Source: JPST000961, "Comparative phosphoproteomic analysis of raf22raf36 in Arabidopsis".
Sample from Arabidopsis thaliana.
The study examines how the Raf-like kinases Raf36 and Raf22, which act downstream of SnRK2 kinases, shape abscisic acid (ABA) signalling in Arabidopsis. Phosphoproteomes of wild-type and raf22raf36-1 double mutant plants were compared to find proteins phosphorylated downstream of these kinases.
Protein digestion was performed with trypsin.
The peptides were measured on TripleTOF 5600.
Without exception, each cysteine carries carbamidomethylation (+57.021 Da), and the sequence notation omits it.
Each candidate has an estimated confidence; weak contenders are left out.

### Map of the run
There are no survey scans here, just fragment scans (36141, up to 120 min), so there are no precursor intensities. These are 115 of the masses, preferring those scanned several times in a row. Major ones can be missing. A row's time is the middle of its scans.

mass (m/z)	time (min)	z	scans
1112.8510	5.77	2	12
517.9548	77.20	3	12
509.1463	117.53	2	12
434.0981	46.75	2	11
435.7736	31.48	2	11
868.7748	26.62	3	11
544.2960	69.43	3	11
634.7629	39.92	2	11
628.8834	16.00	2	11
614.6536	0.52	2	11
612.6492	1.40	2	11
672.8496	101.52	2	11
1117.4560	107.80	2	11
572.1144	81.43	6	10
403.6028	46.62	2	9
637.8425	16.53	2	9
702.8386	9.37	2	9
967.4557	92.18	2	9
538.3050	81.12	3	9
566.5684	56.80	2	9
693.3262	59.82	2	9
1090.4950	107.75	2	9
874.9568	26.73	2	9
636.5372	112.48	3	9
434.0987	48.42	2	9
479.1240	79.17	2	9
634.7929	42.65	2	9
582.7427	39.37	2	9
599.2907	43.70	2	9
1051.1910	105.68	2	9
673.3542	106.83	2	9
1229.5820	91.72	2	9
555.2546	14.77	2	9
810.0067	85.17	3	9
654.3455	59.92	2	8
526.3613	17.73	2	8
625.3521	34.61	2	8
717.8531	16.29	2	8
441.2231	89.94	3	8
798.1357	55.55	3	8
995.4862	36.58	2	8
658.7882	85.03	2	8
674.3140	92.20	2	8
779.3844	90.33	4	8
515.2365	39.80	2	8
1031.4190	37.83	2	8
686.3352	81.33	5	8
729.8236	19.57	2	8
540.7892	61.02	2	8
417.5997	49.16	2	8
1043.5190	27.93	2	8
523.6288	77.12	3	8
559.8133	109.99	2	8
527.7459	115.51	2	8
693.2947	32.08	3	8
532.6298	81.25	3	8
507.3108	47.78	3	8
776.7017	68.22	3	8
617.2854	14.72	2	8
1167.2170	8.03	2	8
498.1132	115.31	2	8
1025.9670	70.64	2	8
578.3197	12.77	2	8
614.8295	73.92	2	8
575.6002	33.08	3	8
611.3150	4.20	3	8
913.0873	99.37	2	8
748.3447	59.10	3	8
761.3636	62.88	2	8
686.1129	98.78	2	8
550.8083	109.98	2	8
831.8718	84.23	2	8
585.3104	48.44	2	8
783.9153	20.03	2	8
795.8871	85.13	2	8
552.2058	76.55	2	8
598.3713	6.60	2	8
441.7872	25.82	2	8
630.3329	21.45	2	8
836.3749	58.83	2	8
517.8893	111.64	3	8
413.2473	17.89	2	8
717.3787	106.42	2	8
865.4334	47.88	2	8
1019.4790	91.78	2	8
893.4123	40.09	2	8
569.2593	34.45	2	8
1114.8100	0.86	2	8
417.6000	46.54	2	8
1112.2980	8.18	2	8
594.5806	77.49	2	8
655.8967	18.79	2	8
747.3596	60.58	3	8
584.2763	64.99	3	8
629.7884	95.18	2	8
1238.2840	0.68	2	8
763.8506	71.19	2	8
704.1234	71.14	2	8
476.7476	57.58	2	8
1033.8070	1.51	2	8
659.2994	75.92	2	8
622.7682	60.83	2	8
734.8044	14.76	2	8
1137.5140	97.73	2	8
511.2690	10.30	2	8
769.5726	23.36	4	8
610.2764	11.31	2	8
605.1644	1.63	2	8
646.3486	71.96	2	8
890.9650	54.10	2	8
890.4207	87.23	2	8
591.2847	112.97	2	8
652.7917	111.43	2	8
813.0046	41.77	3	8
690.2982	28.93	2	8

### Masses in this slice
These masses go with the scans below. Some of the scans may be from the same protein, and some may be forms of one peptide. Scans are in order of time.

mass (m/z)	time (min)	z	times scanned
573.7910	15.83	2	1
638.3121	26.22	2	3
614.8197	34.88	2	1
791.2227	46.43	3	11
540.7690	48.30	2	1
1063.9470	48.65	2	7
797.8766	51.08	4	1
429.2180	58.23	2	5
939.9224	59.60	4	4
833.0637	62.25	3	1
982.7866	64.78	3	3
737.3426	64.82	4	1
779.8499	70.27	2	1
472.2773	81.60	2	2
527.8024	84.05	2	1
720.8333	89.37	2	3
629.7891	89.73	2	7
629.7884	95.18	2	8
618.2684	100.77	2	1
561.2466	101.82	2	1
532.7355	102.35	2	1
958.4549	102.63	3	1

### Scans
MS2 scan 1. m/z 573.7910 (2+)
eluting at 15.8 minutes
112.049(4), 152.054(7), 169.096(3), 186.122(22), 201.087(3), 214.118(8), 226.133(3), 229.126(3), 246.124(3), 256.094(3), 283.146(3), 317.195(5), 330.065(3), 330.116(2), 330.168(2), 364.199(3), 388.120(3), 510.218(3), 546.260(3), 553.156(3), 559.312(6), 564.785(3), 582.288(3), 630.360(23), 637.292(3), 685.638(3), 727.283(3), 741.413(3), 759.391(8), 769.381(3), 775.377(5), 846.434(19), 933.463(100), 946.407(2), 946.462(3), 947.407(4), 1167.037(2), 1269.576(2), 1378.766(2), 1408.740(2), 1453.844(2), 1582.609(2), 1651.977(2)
Call: NVSSEALEAAR
Probability correct: 99%
Competing matches: -
Annotated peaks: {"y9": 933.463, "y6": 630.360, "a2": 186.122, "y8": 846.434, "b2": 214.118, "y7": 759.391, "y5": 559.312, "y3": 317.195, "int EA": 201.087, "y2-NH3": 229.126, "b3-H2O": 283.146, "precursor-H2O++": 564.785}

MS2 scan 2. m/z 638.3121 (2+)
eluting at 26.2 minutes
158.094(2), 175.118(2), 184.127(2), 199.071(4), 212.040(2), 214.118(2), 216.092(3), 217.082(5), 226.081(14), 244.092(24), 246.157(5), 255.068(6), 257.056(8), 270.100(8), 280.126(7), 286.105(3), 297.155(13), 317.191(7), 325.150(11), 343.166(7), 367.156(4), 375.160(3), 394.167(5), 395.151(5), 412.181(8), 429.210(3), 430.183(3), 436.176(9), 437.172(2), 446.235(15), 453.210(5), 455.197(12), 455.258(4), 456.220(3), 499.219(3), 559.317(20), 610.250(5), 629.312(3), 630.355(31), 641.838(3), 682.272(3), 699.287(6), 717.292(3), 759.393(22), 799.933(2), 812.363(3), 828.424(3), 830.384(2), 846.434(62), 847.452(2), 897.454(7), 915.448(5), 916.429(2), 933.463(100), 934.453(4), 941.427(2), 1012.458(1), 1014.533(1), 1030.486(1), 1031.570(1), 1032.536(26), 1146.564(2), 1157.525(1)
Compared with scan 1, the neutral mass is about 129.04 Da heavier. Recurring here: that scan's y3, y5, y6, y7, y8 and y9. Moved by the same mass: that scan's b2 to 343.166 (b3 here).
Call: ENVSSEALEAAR
Probability correct: 99%
Competing matches: -
Annotated peaks: {"y9": 933.463, "y8": 846.434, "y6": 630.355, "y10": 1032.536, "b2": 244.092, "y7": 759.393, "y5": 559.317, "y4": 446.235, "b2-H2O": 226.081, "b3-H2O": 325.150, "b4-H2O": 412.181, "y3": 317.191, "b3": 343.166, "b7-H2O": 699.287, "int SE": 217.082, "y9-H2O": 915.448, "y2": 246.157, "int SE-H2O": 199.071, "b5-H2O": 499.219, "precursor-H2O++": 629.312, "y4-NH3": 429.210, "y8-H2O": 828.424, "b7": 717.292, "b8-H2O": 812.363, "y1": 175.118, "int NV": 214.118, "b9-H2O": 941.427, "y9-NH3": 916.429, "y1-NH3": 158.094, "b8": 830.384, "y11": 1146.564, "b10-H2O": 1012.458, "y10-H2O": 1014.533, "b10": 1030.486}

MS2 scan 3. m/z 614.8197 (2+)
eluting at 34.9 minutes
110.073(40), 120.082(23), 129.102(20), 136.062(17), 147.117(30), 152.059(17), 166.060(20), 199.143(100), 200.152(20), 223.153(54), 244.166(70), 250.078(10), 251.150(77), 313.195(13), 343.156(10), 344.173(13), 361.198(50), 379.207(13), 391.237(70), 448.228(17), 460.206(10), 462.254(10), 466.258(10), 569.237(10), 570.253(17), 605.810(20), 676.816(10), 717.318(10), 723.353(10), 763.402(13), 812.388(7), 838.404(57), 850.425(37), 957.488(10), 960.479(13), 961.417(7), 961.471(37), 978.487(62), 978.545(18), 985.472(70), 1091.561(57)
Call: HLQSSGLDFPK
Probability correct: 99%
Competing matches: -
Annotated peaks: {"b2": 251.150, "y2": 244.166, "y3": 391.237, "b9": 985.472, "y9": 978.487, "y10": 1091.561, "b8": 838.404, "a2": 223.153, "b3-H2O": 361.198, "immonium H": 110.073, "y9-NH3": 961.471, "y8": 850.425, "immonium F": 120.082, "y1-H2O": 129.102, "precursor-H2O++": 605.810, "b4-H2O": 448.228, "b3": 379.207, "y7": 763.402, "y9-H2O": 960.479}

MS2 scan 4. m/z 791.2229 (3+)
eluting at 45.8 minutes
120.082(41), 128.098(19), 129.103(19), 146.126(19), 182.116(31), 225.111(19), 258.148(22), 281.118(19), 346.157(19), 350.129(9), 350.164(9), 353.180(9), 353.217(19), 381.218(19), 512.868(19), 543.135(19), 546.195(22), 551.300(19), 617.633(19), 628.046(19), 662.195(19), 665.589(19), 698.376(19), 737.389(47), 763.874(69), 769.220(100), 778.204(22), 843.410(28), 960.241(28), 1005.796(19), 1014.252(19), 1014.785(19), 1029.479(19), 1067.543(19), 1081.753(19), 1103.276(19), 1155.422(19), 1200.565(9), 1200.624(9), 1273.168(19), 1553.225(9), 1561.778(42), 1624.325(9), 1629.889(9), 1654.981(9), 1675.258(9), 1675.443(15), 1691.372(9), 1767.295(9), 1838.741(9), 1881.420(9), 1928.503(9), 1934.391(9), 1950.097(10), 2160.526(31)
Call: none found

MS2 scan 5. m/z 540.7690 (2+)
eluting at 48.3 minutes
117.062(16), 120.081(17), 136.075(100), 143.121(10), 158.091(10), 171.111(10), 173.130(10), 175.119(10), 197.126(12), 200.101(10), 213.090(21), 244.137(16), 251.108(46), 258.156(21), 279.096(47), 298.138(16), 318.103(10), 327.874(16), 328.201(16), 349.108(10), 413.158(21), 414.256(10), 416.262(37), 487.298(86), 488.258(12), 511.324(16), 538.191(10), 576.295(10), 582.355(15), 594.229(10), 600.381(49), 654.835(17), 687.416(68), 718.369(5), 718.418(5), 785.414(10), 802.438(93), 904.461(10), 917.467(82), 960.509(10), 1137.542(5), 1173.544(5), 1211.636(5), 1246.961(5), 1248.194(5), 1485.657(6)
Call: YDDSLAAGLR
Probability correct: 99%
Competing matches: -
Annotated peaks: {"immonium Y": 136.075, "y8": 802.438, "y5": 487.298, "y9": 917.467, "y7": 687.416, "y6": 600.381, "b2": 279.096, "y4": 416.262, "y3-NH3": 328.201, "y1-NH3": 158.091, "int GL": 171.111, "y1": 175.119, "int AAG": 200.101, "y8-NH3": 785.414}

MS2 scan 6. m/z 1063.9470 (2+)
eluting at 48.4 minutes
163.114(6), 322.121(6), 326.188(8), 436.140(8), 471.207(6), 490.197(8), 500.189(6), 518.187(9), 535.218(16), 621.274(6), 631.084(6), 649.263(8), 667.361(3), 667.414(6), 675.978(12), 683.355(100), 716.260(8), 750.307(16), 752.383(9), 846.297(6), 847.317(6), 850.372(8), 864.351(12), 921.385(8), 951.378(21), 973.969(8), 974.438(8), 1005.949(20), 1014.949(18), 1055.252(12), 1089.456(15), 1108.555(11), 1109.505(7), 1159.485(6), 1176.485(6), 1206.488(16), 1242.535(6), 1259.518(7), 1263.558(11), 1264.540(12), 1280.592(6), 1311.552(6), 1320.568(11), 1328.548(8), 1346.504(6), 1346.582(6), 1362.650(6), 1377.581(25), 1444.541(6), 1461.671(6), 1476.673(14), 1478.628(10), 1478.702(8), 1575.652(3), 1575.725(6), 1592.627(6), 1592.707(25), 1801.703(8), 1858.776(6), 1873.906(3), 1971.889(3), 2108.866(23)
Call: SSM(+15.99)NVNTGGGPASTS(+79.97)PPYGIH
Probability correct: 90%
Competing matches: SSM(+15.99)NVNTGGGPAS(+79.97)TSPPYGIH 5%
The peaks do not settle the modification site.
Annotated peaks (top candidate): {"y6": 683.355, "y14": 1377.581, "precursor-H3PO4++": 1014.949, "b5": 535.218, "b7": 750.307, "b12": 1089.456, "b9": 864.351, "y11-H3PO4": 1108.555, "y12": 1263.558, "y13": 1320.568, "y15": 1478.628, "b5-NH3": 518.187, "y7-H3PO4": 752.383, "y3": 326.188, "b6": 649.263, "b10": 921.385, "b18": 1801.703, "b14-H2O": 1259.518, "b9-NH3": 847.317, "b13-NH3": 1159.485, "b13": 1176.485, "b15-H3PO4": 1346.582, "b15": 1444.541, "y16-NH3": 1575.652}

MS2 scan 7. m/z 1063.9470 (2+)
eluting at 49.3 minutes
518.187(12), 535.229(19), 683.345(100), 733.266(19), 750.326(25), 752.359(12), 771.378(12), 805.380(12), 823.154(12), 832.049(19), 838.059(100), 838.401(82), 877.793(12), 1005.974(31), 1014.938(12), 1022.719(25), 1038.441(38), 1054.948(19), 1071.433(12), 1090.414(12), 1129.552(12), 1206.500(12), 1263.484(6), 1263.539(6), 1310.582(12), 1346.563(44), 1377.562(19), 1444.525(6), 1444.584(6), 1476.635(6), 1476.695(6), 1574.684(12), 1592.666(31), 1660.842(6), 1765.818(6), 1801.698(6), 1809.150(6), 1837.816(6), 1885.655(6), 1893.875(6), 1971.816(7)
The same precursor as scan 6. Shared peaks include that scan's b5, b15, b18, y6, y12 and y14.
Call: SSM(+15.99)NVNTGGGPASTS(+79.97)PPYGIH
Probability correct: 70%
Competing matches: SSM(+15.99)NVNTGGGPAS(+79.97)TSPPYGIH 10%; SSM(+15.99)NVNTGGGPAST(+79.97)SPPYGIH 5%
The peaks do not settle the modification site.
Annotated peaks (top candidate): {"y6": 683.345, "b15-H3PO4": 1346.563, "y9": 1038.441, "y16": 1592.666, "b5": 535.229, "b7-NH3": 733.266, "precursor-H2O++": 1054.948, "y14": 1377.562, "b5-NH3": 518.187, "y7-H3PO4": 752.359, "precursor-H3PO4++": 1014.938, "b12-H2O": 1071.433, "y11": 1206.500, "y16-H2O": 1574.684, "b20": 1971.816, "y12": 1263.539, "b15": 1444.525, "b18": 1801.698}

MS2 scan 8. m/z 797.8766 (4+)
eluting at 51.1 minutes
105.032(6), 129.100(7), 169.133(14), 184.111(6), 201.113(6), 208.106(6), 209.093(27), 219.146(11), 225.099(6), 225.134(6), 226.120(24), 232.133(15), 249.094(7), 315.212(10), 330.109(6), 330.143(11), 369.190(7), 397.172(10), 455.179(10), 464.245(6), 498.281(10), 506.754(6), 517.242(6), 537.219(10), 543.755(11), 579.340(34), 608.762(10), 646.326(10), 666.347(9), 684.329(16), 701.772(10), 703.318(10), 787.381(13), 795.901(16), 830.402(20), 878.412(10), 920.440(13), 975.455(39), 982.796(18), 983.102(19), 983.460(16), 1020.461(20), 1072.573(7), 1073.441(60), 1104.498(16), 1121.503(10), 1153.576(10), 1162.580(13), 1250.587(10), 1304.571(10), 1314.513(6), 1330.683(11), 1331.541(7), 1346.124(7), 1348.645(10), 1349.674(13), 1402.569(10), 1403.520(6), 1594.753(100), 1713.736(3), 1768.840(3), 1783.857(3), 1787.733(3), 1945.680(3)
Call: NKPSAPLTSHEPAM(+15.99)IPVAEEPDDS(+79.97)PIHGR
Probability correct: 90%
Competing matches: -
Annotated peaks: {"precursor++": 1594.753, "y9": 1073.441, "y9-H3PO4": 975.455, "y5": 579.340, "b2-NH3": 226.120, "y27+++": 982.796, "b15++": 795.901, "y10-H3PO4": 1104.498, "b15-NH3++": 787.381, "b11": 1162.580, "b13": 1330.683, "y9++": 537.219, "y12++": 701.772, "y8-H3PO4": 878.412, "y12-H3PO4": 1304.571, "y12": 1402.569, "y11": 1331.541, "y24++": 1346.124, "b2-H2O": 225.134, "y11-NH3": 1314.513}

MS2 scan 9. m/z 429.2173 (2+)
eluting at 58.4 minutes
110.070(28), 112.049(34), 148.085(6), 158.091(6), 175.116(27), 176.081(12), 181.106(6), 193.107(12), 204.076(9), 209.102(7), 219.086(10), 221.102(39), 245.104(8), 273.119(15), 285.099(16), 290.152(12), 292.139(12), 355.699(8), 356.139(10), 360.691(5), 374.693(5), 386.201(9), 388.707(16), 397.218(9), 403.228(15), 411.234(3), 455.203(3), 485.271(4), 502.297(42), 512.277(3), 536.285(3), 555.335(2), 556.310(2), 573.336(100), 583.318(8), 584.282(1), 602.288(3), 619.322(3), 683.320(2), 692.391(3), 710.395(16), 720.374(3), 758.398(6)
Call: HM(+15.99)VALDR
Probability correct: 90%
Competing matches: HM(+15.99)AVLDR 10%
The peaks leave doubt about the order of one residue pair.
Annotated peaks (top candidate): {"y5": 573.336, "b2-CH4SO": 221.102, "immonium H": 110.070, "y1": 175.116, "b2": 285.099, "y2-NH3": 273.119, "y3": 403.228, "y2": 290.152, "y3-NH3": 386.201, "precursor-CH4SO++": 397.218, "y1-NH3": 158.091, "y6++": 360.691, "y6": 720.374, "b4": 455.203, "b6-CH4SO": 619.322, "y5-H2O": 555.335, "y5-NH3": 556.310, "b6": 683.320}

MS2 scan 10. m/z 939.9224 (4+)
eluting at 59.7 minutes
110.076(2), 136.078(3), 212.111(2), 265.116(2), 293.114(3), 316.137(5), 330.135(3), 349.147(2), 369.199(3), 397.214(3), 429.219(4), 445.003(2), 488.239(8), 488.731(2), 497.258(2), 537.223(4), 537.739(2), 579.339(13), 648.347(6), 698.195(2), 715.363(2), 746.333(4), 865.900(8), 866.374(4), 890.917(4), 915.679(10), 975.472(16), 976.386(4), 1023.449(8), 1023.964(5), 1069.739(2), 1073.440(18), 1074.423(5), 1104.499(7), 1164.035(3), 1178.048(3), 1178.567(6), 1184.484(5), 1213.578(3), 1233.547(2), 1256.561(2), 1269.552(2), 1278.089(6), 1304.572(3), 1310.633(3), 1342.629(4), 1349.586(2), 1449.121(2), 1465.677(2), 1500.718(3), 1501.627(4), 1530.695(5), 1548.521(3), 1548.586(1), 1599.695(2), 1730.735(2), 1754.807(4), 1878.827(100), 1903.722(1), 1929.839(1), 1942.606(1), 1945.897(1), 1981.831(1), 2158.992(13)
Against scan 8, this peptide measures about 568.18 Da heavier. Recurring here: that scan's y5, y9 and y9++.
Call: YEEM(+15.99)NKPSAPLTSHEPAM(+15.99)IPVAEEPDDS(+79.97)PIHGR
Probability correct: 90%
Competing matches: -
Annotated peaks: {"precursor++": 1878.827, "y9": 1073.440, "y9-H3PO4": 975.472, "y5": 579.339, "b19": 2158.992, "b18++": 1023.449, "y9-H3PO4++": 488.239, "b15++": 865.900, "y10-H3PO4": 1104.499, "b23++": 1278.089, "y6-H3PO4": 648.347, "y10-H2O": 1184.484, "y13": 1501.627, "y8": 976.386, "b24++": 1342.629, "y9++": 537.223, "int PAM(+15.99)I": 429.219, "y6": 746.333, "y14-H3PO4": 1500.718, "immonium Y": 136.078, "b2": 293.114, "y3": 369.199, "b21++": 1178.048, "b22++": 1213.578, "y12-H3PO4": 1304.572, "a2": 265.116, "y11-H3PO4": 1233.547, "y17": 1929.839}

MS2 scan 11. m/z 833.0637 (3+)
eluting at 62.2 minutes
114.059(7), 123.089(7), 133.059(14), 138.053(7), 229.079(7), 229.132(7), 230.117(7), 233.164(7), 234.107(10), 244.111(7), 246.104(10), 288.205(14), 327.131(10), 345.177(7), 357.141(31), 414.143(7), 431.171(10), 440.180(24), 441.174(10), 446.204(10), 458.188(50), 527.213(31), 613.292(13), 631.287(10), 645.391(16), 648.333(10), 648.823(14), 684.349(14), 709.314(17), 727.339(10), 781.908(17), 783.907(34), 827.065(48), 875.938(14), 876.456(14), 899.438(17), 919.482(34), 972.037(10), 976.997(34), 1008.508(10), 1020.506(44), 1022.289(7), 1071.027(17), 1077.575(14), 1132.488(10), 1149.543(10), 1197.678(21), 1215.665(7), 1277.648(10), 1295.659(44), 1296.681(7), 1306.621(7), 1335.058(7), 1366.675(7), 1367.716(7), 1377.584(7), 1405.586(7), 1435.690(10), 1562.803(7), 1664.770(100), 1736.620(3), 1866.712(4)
Call: (+42.01)-ADQTSDSTSPVAPLSVSS(+79.97)PTATKK
Probability correct: 65%
Competing matches: (+42.01)-ADQTSDSTSPVAPLSVS(+79.97)SPTATKK 20%
The peaks do not settle the modification site.
Annotated peaks (top candidate): {"b4": 458.188, "precursor-H2O+++": 827.065, "y20++": 1020.506, "y12": 1295.659, "y19++": 976.997, "y18++": 919.482, "b5-H2O": 527.213, "b3": 357.141, "b4-H2O": 440.180, "y12-H3PO4": 1197.678, "y15++": 781.908, "y8": 899.438, "y21++": 1071.027, "y6": 645.391, "y17++": 875.938, "y12++": 648.333, "y12-H2O": 1277.648, "y13": 1366.675, "b2": 229.079, "y15": 1562.803}

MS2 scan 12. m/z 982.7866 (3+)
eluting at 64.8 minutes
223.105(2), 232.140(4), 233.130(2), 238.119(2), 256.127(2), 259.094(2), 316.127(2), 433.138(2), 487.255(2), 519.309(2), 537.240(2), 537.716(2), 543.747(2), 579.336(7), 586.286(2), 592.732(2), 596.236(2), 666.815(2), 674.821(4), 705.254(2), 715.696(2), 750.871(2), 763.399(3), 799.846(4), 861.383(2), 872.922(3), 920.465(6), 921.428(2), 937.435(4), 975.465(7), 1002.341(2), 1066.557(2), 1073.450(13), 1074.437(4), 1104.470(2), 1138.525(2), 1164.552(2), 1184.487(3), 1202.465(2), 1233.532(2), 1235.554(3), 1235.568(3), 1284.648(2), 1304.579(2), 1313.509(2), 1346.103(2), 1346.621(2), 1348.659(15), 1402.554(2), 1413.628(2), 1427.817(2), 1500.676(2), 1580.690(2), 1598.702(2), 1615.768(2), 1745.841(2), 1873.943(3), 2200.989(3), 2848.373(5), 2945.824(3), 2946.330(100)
Compared with scan 8, the neutral mass is about 242.14 Da lighter. The peaks in common include scan 8's y5, y9, y12 and y24++. Moved by the same mass, divided by the ion's charge: scan 8's b15++ to 674.821 (b13++ here).
Call: PSAPLTSHEPAM(+15.99)IPVAEEPDDS(+79.97)PIHGR
Probability correct: 60%
Competing matches: PSAPLTSH(+15.99)EPAMIPVAEEPDDS(+79.97)PIHGR 15%; PSAP(+15.99)LTSHEPAMIPVAEEPDDS(+79.97)PIHGR 5%; PSAPLTSHEP(+15.99)AMIPVAEEPDDS(+79.97)PIHGR 5%
The peaks do not settle the modification site.
Annotated peaks (top candidate): {"precursor": 2946.330, "b13": 1348.659, "y9": 1073.450, "y5": 579.336, "y9-H3PO4": 975.465, "b9": 920.465, "b18++": 937.435, "b13++": 674.821, "y14++": 799.846, "y2": 232.140, "b22++": 1184.487, "b21": 2200.989, "y7-H3PO4": 763.399, "b17++": 872.922, "b12": 1235.568, "y11-H3PO4": 1233.532, "b13-CH4SO": 1284.648, "y12-H3PO4": 1304.579, "y11-H2O": 1313.509, "y24++": 1346.103, "y12": 1402.554, "y4-NH3++": 233.130, "y14": 1598.702, "y14-H3PO4": 1500.676, "b3-H2O": 238.119, "b3": 256.127, "y10-H2O++": 592.732, "y14-H3PO4++": 750.871, "y10": 1202.465, "y14-H2O": 1580.690}

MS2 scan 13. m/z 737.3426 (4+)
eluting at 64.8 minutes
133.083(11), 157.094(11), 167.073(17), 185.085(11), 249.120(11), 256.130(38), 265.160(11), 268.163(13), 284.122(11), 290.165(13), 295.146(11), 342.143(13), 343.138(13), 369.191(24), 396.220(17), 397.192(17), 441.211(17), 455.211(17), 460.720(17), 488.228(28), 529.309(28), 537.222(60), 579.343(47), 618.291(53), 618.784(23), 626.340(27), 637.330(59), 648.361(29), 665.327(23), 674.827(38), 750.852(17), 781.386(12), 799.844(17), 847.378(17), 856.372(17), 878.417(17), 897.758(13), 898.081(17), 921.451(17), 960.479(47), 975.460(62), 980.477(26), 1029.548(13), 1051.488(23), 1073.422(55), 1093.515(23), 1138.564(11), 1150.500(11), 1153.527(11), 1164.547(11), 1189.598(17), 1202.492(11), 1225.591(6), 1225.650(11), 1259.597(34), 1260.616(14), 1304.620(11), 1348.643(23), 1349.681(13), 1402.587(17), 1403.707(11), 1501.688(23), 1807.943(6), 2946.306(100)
Relative to scan 8, this peptide measures about 242.14 Da lighter. Shared peaks include scan 8's y5, y9, y9++ and y12. Shifted by that mass, divided by the ion's charge: scan 8's b15++ to 674.827 (b13++ here).
Call: PSAPLTSHEPAM(+15.99)IPVAEEPDDS(+79.97)PIHGR
Probability correct: 85%
Competing matches: -
Annotated peaks: {"y9-H3PO4": 975.460, "y9++": 537.222, "y9": 1073.422, "b12++": 618.291, "y5": 579.343, "b13++": 674.827, "b3": 256.130, "y6-H3PO4": 648.361, "y9-H3PO4++": 488.228, "int PLTSHE": 665.327, "b13": 1348.643, "b9++": 460.720, "y14-H3PO4++": 750.852, "y14++": 799.844, "y15-H2O++": 847.378, "y15++": 856.372, "y8-H3PO4": 878.417, "y12": 1402.587, "int PVA": 268.163, "y24+++": 897.758, "a2": 157.094, "y10": 1202.492}

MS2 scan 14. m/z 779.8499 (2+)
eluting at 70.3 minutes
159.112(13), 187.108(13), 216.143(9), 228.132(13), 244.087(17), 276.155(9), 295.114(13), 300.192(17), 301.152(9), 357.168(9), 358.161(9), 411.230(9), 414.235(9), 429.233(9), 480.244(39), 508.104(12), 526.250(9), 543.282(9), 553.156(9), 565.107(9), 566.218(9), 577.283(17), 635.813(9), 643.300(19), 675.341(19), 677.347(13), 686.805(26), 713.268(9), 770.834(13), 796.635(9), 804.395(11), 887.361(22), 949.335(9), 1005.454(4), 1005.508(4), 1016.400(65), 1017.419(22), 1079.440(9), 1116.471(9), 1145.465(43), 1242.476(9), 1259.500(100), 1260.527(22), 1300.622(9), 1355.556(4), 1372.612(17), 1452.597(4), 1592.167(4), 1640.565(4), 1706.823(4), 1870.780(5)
Call: SVLNEEDEYGFEK
Probability correct: 99%
Competing matches: -
Annotated peaks: {"y10": 1259.500, "y9": 1145.465, "y4": 480.244, "y11++": 686.805, "y7": 887.361, "y5": 643.300, "y11": 1372.612, "b3": 300.192, "a2": 159.112, "b2": 187.108, "precursor-H2O++": 770.834, "y2": 276.155, "b4": 414.235, "b5-NH3": 526.250, "b5": 543.282, "b9": 1079.440, "y10-NH3": 1242.476, "y11-NH3": 1355.556}

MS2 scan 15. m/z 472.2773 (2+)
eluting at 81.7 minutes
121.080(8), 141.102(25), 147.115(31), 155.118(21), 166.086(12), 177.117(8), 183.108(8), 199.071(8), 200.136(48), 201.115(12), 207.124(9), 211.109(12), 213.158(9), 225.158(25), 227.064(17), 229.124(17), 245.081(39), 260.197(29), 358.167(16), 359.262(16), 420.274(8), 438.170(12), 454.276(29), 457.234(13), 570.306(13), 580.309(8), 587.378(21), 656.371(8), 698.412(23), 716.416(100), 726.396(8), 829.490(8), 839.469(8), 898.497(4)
Call: NIEDIVLK
Probability correct: 95%
Competing matches: -
Annotated peaks: {"y6": 716.416, "a2": 200.136, "y1": 147.115, "y2": 260.197, "y6-H2O": 698.412, "y5": 587.378, "y3": 359.262, "b2-NH3": 211.109, "int IV": 213.158, "y7": 829.490}

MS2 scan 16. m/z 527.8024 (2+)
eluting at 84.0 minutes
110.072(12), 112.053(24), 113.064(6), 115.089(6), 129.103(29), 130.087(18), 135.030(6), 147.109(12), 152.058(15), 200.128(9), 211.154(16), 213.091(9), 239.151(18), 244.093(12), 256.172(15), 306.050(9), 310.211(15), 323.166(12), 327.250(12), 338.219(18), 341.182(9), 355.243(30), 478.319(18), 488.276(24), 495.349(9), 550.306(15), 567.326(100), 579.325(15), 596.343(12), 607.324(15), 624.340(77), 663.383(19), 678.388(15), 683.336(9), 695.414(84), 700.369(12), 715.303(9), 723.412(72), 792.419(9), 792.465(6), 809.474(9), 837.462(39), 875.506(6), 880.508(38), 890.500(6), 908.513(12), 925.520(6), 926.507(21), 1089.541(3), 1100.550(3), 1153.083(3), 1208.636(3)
Call: RVVPDGVNAK
Probability correct: 99%
Competing matches: -
Annotated peaks: {"b5": 567.326, "a7": 695.414, "b6": 624.340, "b7": 723.412, "b8": 837.462, "b3": 355.243, "y1-H2O": 129.103, "y5": 488.276, "y1-NH3": 130.087, "b2-NH3": 239.151, "b3-NH3": 338.219, "b6-NH3": 607.324, "b2": 256.172, "b5-NH3": 550.306, "y7": 700.369, "a3": 327.250, "b9": 908.513, "y7-NH3": 683.336, "b9-H2O": 890.500}

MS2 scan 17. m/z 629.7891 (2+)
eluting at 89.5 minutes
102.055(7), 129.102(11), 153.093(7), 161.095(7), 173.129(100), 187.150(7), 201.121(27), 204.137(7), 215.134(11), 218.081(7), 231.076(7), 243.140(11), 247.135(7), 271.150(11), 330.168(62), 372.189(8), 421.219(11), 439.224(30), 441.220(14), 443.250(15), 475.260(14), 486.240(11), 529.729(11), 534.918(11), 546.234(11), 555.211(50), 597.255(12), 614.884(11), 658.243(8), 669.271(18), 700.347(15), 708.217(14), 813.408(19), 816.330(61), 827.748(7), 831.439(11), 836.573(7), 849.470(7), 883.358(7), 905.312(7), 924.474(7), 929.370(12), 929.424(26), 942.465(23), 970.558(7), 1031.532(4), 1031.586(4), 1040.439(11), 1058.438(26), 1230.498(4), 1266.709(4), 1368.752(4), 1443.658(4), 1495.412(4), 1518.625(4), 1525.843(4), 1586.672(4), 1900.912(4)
Call: SLEIFNPSS(+79.97)GK
Probability correct: 65%
Competing matches: SLEIFNPS(+79.97)SGK 30%
The peaks do not settle the modification site.
Annotated peaks (top candidate): {"a2": 173.129, "b3": 330.168, "y7": 816.330, "y5": 555.211, "b2": 201.121, "y8": 929.424, "y9": 1058.438, "y6": 669.271, "b4": 443.250, "y1-H2O": 129.102, "y9++": 529.729, "y8-H3PO4": 831.439, "y9-H2O": 1040.439, "immonium E": 102.055, "y2": 204.137}

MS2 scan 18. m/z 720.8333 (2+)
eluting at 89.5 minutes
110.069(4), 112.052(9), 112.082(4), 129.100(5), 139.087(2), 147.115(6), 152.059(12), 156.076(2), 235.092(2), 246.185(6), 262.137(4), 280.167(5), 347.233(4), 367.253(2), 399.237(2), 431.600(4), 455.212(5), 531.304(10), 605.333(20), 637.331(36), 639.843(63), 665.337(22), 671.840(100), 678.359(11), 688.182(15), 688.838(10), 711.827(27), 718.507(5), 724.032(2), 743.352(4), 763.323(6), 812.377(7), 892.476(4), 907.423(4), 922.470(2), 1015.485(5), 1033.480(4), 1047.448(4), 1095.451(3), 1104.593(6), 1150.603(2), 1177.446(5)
Call: S(+79.97)PLRNDM(+15.99)PSTVK
Probability correct: 99%
Competing matches: -
Annotated peaks: {"precursor-H3PO4++": 671.840, "y11++": 637.331, "precursor-H2O++": 711.827, "b6-H3PO4": 665.337, "y6": 678.359, "precursor-CH4SO++": 688.838, "b7-H3PO4": 812.377, "y1": 147.115, "y2": 246.185, "b6": 763.323, "b3-H3PO4": 280.167, "y3": 347.233, "y8": 907.423}

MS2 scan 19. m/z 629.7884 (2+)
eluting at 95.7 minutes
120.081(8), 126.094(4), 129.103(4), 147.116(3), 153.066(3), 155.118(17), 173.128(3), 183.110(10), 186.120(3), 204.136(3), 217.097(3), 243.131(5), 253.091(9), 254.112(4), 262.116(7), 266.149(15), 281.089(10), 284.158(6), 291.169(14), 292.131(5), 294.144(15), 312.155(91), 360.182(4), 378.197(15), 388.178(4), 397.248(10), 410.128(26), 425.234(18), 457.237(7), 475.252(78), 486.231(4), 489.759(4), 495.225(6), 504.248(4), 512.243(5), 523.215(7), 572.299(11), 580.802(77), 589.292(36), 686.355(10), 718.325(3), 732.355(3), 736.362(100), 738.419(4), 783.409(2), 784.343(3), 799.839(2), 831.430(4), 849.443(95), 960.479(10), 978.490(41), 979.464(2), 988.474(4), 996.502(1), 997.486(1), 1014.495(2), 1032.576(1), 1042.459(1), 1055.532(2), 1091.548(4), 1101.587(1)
Call: S(+79.97)LEIFNPSSGK
Probability correct: 99%
Competing matches: -
Annotated peaks: {"y7": 736.362, "y8": 849.443, "b3-H3PO4": 312.155, "y5": 475.252, "precursor-H3PO4++": 580.802, "y9": 978.490, "y6": 589.292, "b3": 410.128, "y8++": 425.234, "y4": 378.197, "y3": 291.169, "b5-H3PO4": 572.299, "b2-H3PO4": 183.110, "b6-H3PO4": 686.355, "b2": 281.089, "y9-H2O": 960.479, "a2": 253.091, "immonium F": 120.081, "b4": 523.215, "int FN": 262.116, "y5-H2O": 457.237, "a4": 495.225, "y1-H2O": 129.103, "y4-H2O": 360.182, "y8-H2O": 831.430, "int EIFN": 504.248, "b6": 784.343, "y2": 204.136, "b7-H3PO4": 783.409, "b10-H3PO4": 1014.495}

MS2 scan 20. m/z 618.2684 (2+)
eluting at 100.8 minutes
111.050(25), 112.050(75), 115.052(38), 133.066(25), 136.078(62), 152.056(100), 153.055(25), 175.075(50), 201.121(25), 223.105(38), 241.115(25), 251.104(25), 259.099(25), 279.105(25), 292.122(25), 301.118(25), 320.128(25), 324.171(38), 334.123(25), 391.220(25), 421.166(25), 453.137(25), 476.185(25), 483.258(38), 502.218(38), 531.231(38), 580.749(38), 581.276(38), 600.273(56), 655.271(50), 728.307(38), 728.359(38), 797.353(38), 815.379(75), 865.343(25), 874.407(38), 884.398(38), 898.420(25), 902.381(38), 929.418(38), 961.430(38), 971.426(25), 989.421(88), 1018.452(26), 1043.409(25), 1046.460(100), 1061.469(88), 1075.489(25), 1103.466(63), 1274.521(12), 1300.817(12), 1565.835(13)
Call: SSYSRFSSSGGGG
Probability correct: 99%
Competing matches: -
Annotated peaks: {"b10": 1046.460, "y11": 1061.469, "b9": 989.421, "b7": 815.379, "b11": 1103.466, "immonium Y": 136.078, "b2": 175.075, "y8": 655.271, "y2-H2O": 115.052, "y11++": 531.231, "b12++": 580.749, "b5": 581.276, "b7-H2O": 797.353, "b8-H2O": 884.398, "int SY": 251.104, "b3-H2O": 320.128, "y6": 421.166, "b9-H2O": 971.426, "a11": 1075.489}

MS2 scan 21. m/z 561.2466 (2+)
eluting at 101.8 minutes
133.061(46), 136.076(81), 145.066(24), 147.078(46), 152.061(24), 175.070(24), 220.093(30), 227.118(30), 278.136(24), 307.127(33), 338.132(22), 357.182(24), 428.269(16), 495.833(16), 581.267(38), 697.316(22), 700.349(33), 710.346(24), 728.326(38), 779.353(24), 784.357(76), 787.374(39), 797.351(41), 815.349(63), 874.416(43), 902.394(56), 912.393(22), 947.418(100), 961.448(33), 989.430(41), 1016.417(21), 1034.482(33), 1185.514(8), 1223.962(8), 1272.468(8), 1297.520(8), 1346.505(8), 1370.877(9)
Compared with scan 20, this peptide measures about 114.04 Da lighter. The peaks in common include that scan's b2, b5 and b9. Moved by the same mass: that scan's y6 to 307.127 (y4 here), y11 to 947.418 (y9 here).
Call: SSYSRFSSSGG
Probability correct: 99%
Competing matches: -
Annotated peaks: {"y9": 947.418, "immonium Y": 136.076, "y8": 784.357, "b8": 902.394, "y2": 133.061, "a2": 147.078, "b9": 989.430, "b7-H2O": 797.351, "b5": 581.267, "b6": 728.326, "y4": 307.127, "y3": 220.093, "b2": 175.070, "b3": 338.132, "y7": 697.316}

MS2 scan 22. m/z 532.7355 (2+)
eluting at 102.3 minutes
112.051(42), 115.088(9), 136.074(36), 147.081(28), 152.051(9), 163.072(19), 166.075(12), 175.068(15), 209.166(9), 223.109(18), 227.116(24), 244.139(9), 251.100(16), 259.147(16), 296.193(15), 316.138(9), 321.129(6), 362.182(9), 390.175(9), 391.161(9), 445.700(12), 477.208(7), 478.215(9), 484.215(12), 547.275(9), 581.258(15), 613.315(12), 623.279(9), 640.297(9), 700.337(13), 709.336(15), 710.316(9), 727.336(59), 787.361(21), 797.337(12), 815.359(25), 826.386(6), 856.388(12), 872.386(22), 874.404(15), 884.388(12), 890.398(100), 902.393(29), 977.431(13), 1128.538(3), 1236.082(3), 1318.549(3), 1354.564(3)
Relative to scan 21, this peptide measures about 57.02 Da lighter. Recurring here: scan 21's b2, b5 and b8. Moved by the same mass: scan 21's y3 to 163.072 (y2 here), y7 to 640.297 (y6 here), y8 to 727.336 (y7 here), y9 to 890.398 (y8 here).
Call: SSYSRFSSSG
Probability correct: 99%
Competing matches: -
Annotated peaks: {"y8": 890.398, "y7": 727.336, "immonium Y": 136.074, "b8": 902.393, "b7": 815.359, "y8-H2O": 872.386, "y2": 163.072, "int SY": 251.100, "b5": 581.258, "y7-H2O": 709.336, "a8": 874.404, "b2": 175.068, "y9": 977.431, "b8-H2O": 884.388, "y8++": 445.700, "b7-H2O": 797.337, "int SR": 244.139, "y6-NH3": 623.279, "y6": 640.297, "b6-H2O": 710.316}

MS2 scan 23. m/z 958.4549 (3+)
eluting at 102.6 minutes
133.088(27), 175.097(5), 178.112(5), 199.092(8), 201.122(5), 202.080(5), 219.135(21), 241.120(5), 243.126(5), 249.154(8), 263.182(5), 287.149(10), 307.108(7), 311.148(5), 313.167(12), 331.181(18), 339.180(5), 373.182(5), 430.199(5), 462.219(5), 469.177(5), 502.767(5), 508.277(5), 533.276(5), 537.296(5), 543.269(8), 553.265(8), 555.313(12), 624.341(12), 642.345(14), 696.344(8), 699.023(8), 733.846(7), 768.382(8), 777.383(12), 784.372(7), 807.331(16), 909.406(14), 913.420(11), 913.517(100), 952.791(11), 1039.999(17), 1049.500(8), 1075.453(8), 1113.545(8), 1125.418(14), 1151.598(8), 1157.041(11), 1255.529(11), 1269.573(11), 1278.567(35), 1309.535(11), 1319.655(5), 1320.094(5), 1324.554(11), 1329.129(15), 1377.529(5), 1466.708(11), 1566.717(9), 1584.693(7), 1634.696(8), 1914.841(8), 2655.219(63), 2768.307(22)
Call: EKPTVSPPSVEEGETEEASLESNEVLS
Probability correct: 90%
Competing matches: -
Annotated peaks: {"b25": 2655.219, "b24++": 1278.567, "b26": 2768.307, "y2": 219.135, "b20-H2O++": 1039.999, "b6": 642.345, "b6-H2O": 624.341, "b5": 555.313, "b6-NH3++": 313.167, "b24-H2O++": 1269.573, "precursor-NH3+++": 952.791, "b22++": 1157.041, "b17++": 913.420, "b14": 1466.708, "b11": 1151.598, "y5-H2O": 543.269, "b14++": 733.846, "b15++": 784.372, "y2-H2O": 201.122, "int SN": 202.080, "b2-NH3": 241.120, "b10-H2O++": 502.767, "b5-H2O": 537.296, "b13-H2O": 1319.655}

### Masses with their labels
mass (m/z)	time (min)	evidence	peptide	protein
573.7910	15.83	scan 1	NVSSEALEAAR	RPL10A (or a close relative)
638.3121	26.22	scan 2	ENVSSEALEAAR	RPL10A (or a close relative)
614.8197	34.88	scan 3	HLQSSGLDFPK	At3g58610
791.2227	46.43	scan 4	unassigned	-
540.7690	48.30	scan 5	YDDSLAAGLR	APM1
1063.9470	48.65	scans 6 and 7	SSM(+15.99)NVNTGGGPASTS(+79.97)PPYGIH (site uncertain)	IDD5
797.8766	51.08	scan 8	NKPSAPLTSHEPAM(+15.99)IPVAEEPDDS(+79.97)PIHGR	TOL1
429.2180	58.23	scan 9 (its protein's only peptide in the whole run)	HM(+15.99)VALDR	Ubiquitin-like protease family profile domain-containing protein (A0A178V1Z6) (rests on one peptide)
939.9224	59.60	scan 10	YEEM(+15.99)NKPSAPLTSHEPAM(+15.99)IPVAEEPDDS(+79.97)PIHGR	TOL1
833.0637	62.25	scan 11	(+42.01)-ADQTSDSTSPVAPLSVSS(+79.97)PTATKK (site uncertain)	Uveal autoantigen with coiled-coil/ankyrin (A0A1P8B3W0)
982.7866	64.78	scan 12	PSAPLTSHEPAM(+15.99)IPVAEEPDDS(+79.97)PIHGR (site uncertain)	TOL1
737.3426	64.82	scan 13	PSAPLTSHEPAM(+15.99)IPVAEEPDDS(+79.97)PIHGR	TOL1
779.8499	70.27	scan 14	SVLNEEDEYGFEK	hypothetical protein (A0A7G2FF25)
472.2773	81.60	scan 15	NIEDIVLK	PGD2
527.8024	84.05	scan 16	RVVPDGVNAK	RPL10A
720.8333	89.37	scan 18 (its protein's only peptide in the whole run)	S(+79.97)PLRNDM(+15.99)PSTVK	TOP1A (rests on one peptide)
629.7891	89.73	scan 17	SLEIFNPSS(+79.97)GK (site uncertain)	PHOT2
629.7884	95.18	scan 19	S(+79.97)LEIFNPSSGK	PHOT2
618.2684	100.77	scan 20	SSYSRFSSSGGGG	KRT9 of Homo sapiens (or a close relative), a contaminant
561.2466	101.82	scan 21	SSYSRFSSSGG	KRT9 of Homo sapiens (or a close relative), a contaminant
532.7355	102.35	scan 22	SSYSRFSSSG	KRT9 of Homo sapiens (or a close relative), a contaminant
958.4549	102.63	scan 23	EKPTVSPPSVEEGETEEASLESNEVLS	CP33

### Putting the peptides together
- Scans 1, 2 and 16: 3 peptides of Large ribosomal subunit protein uL16z (RPL10A, Q93VT9). These scans cover residues 58-69 and 189-198 of its 220 residues. 2 of the peptides could also come from a close relative.
- Scans 8, 10, 12 and 13: 3 peptides of TOM1-like protein 1 (TOL1, Q9LFL3). These scans cover residues 310-342 of its 407 residues.
- Scans 20, 21 and 22: 3 peptides of Keratin, type I cytoskeletal 9 (KRT9, P35527, Homo sapiens), a common contaminant. These scans cover residues 30-42 of its 623 residues.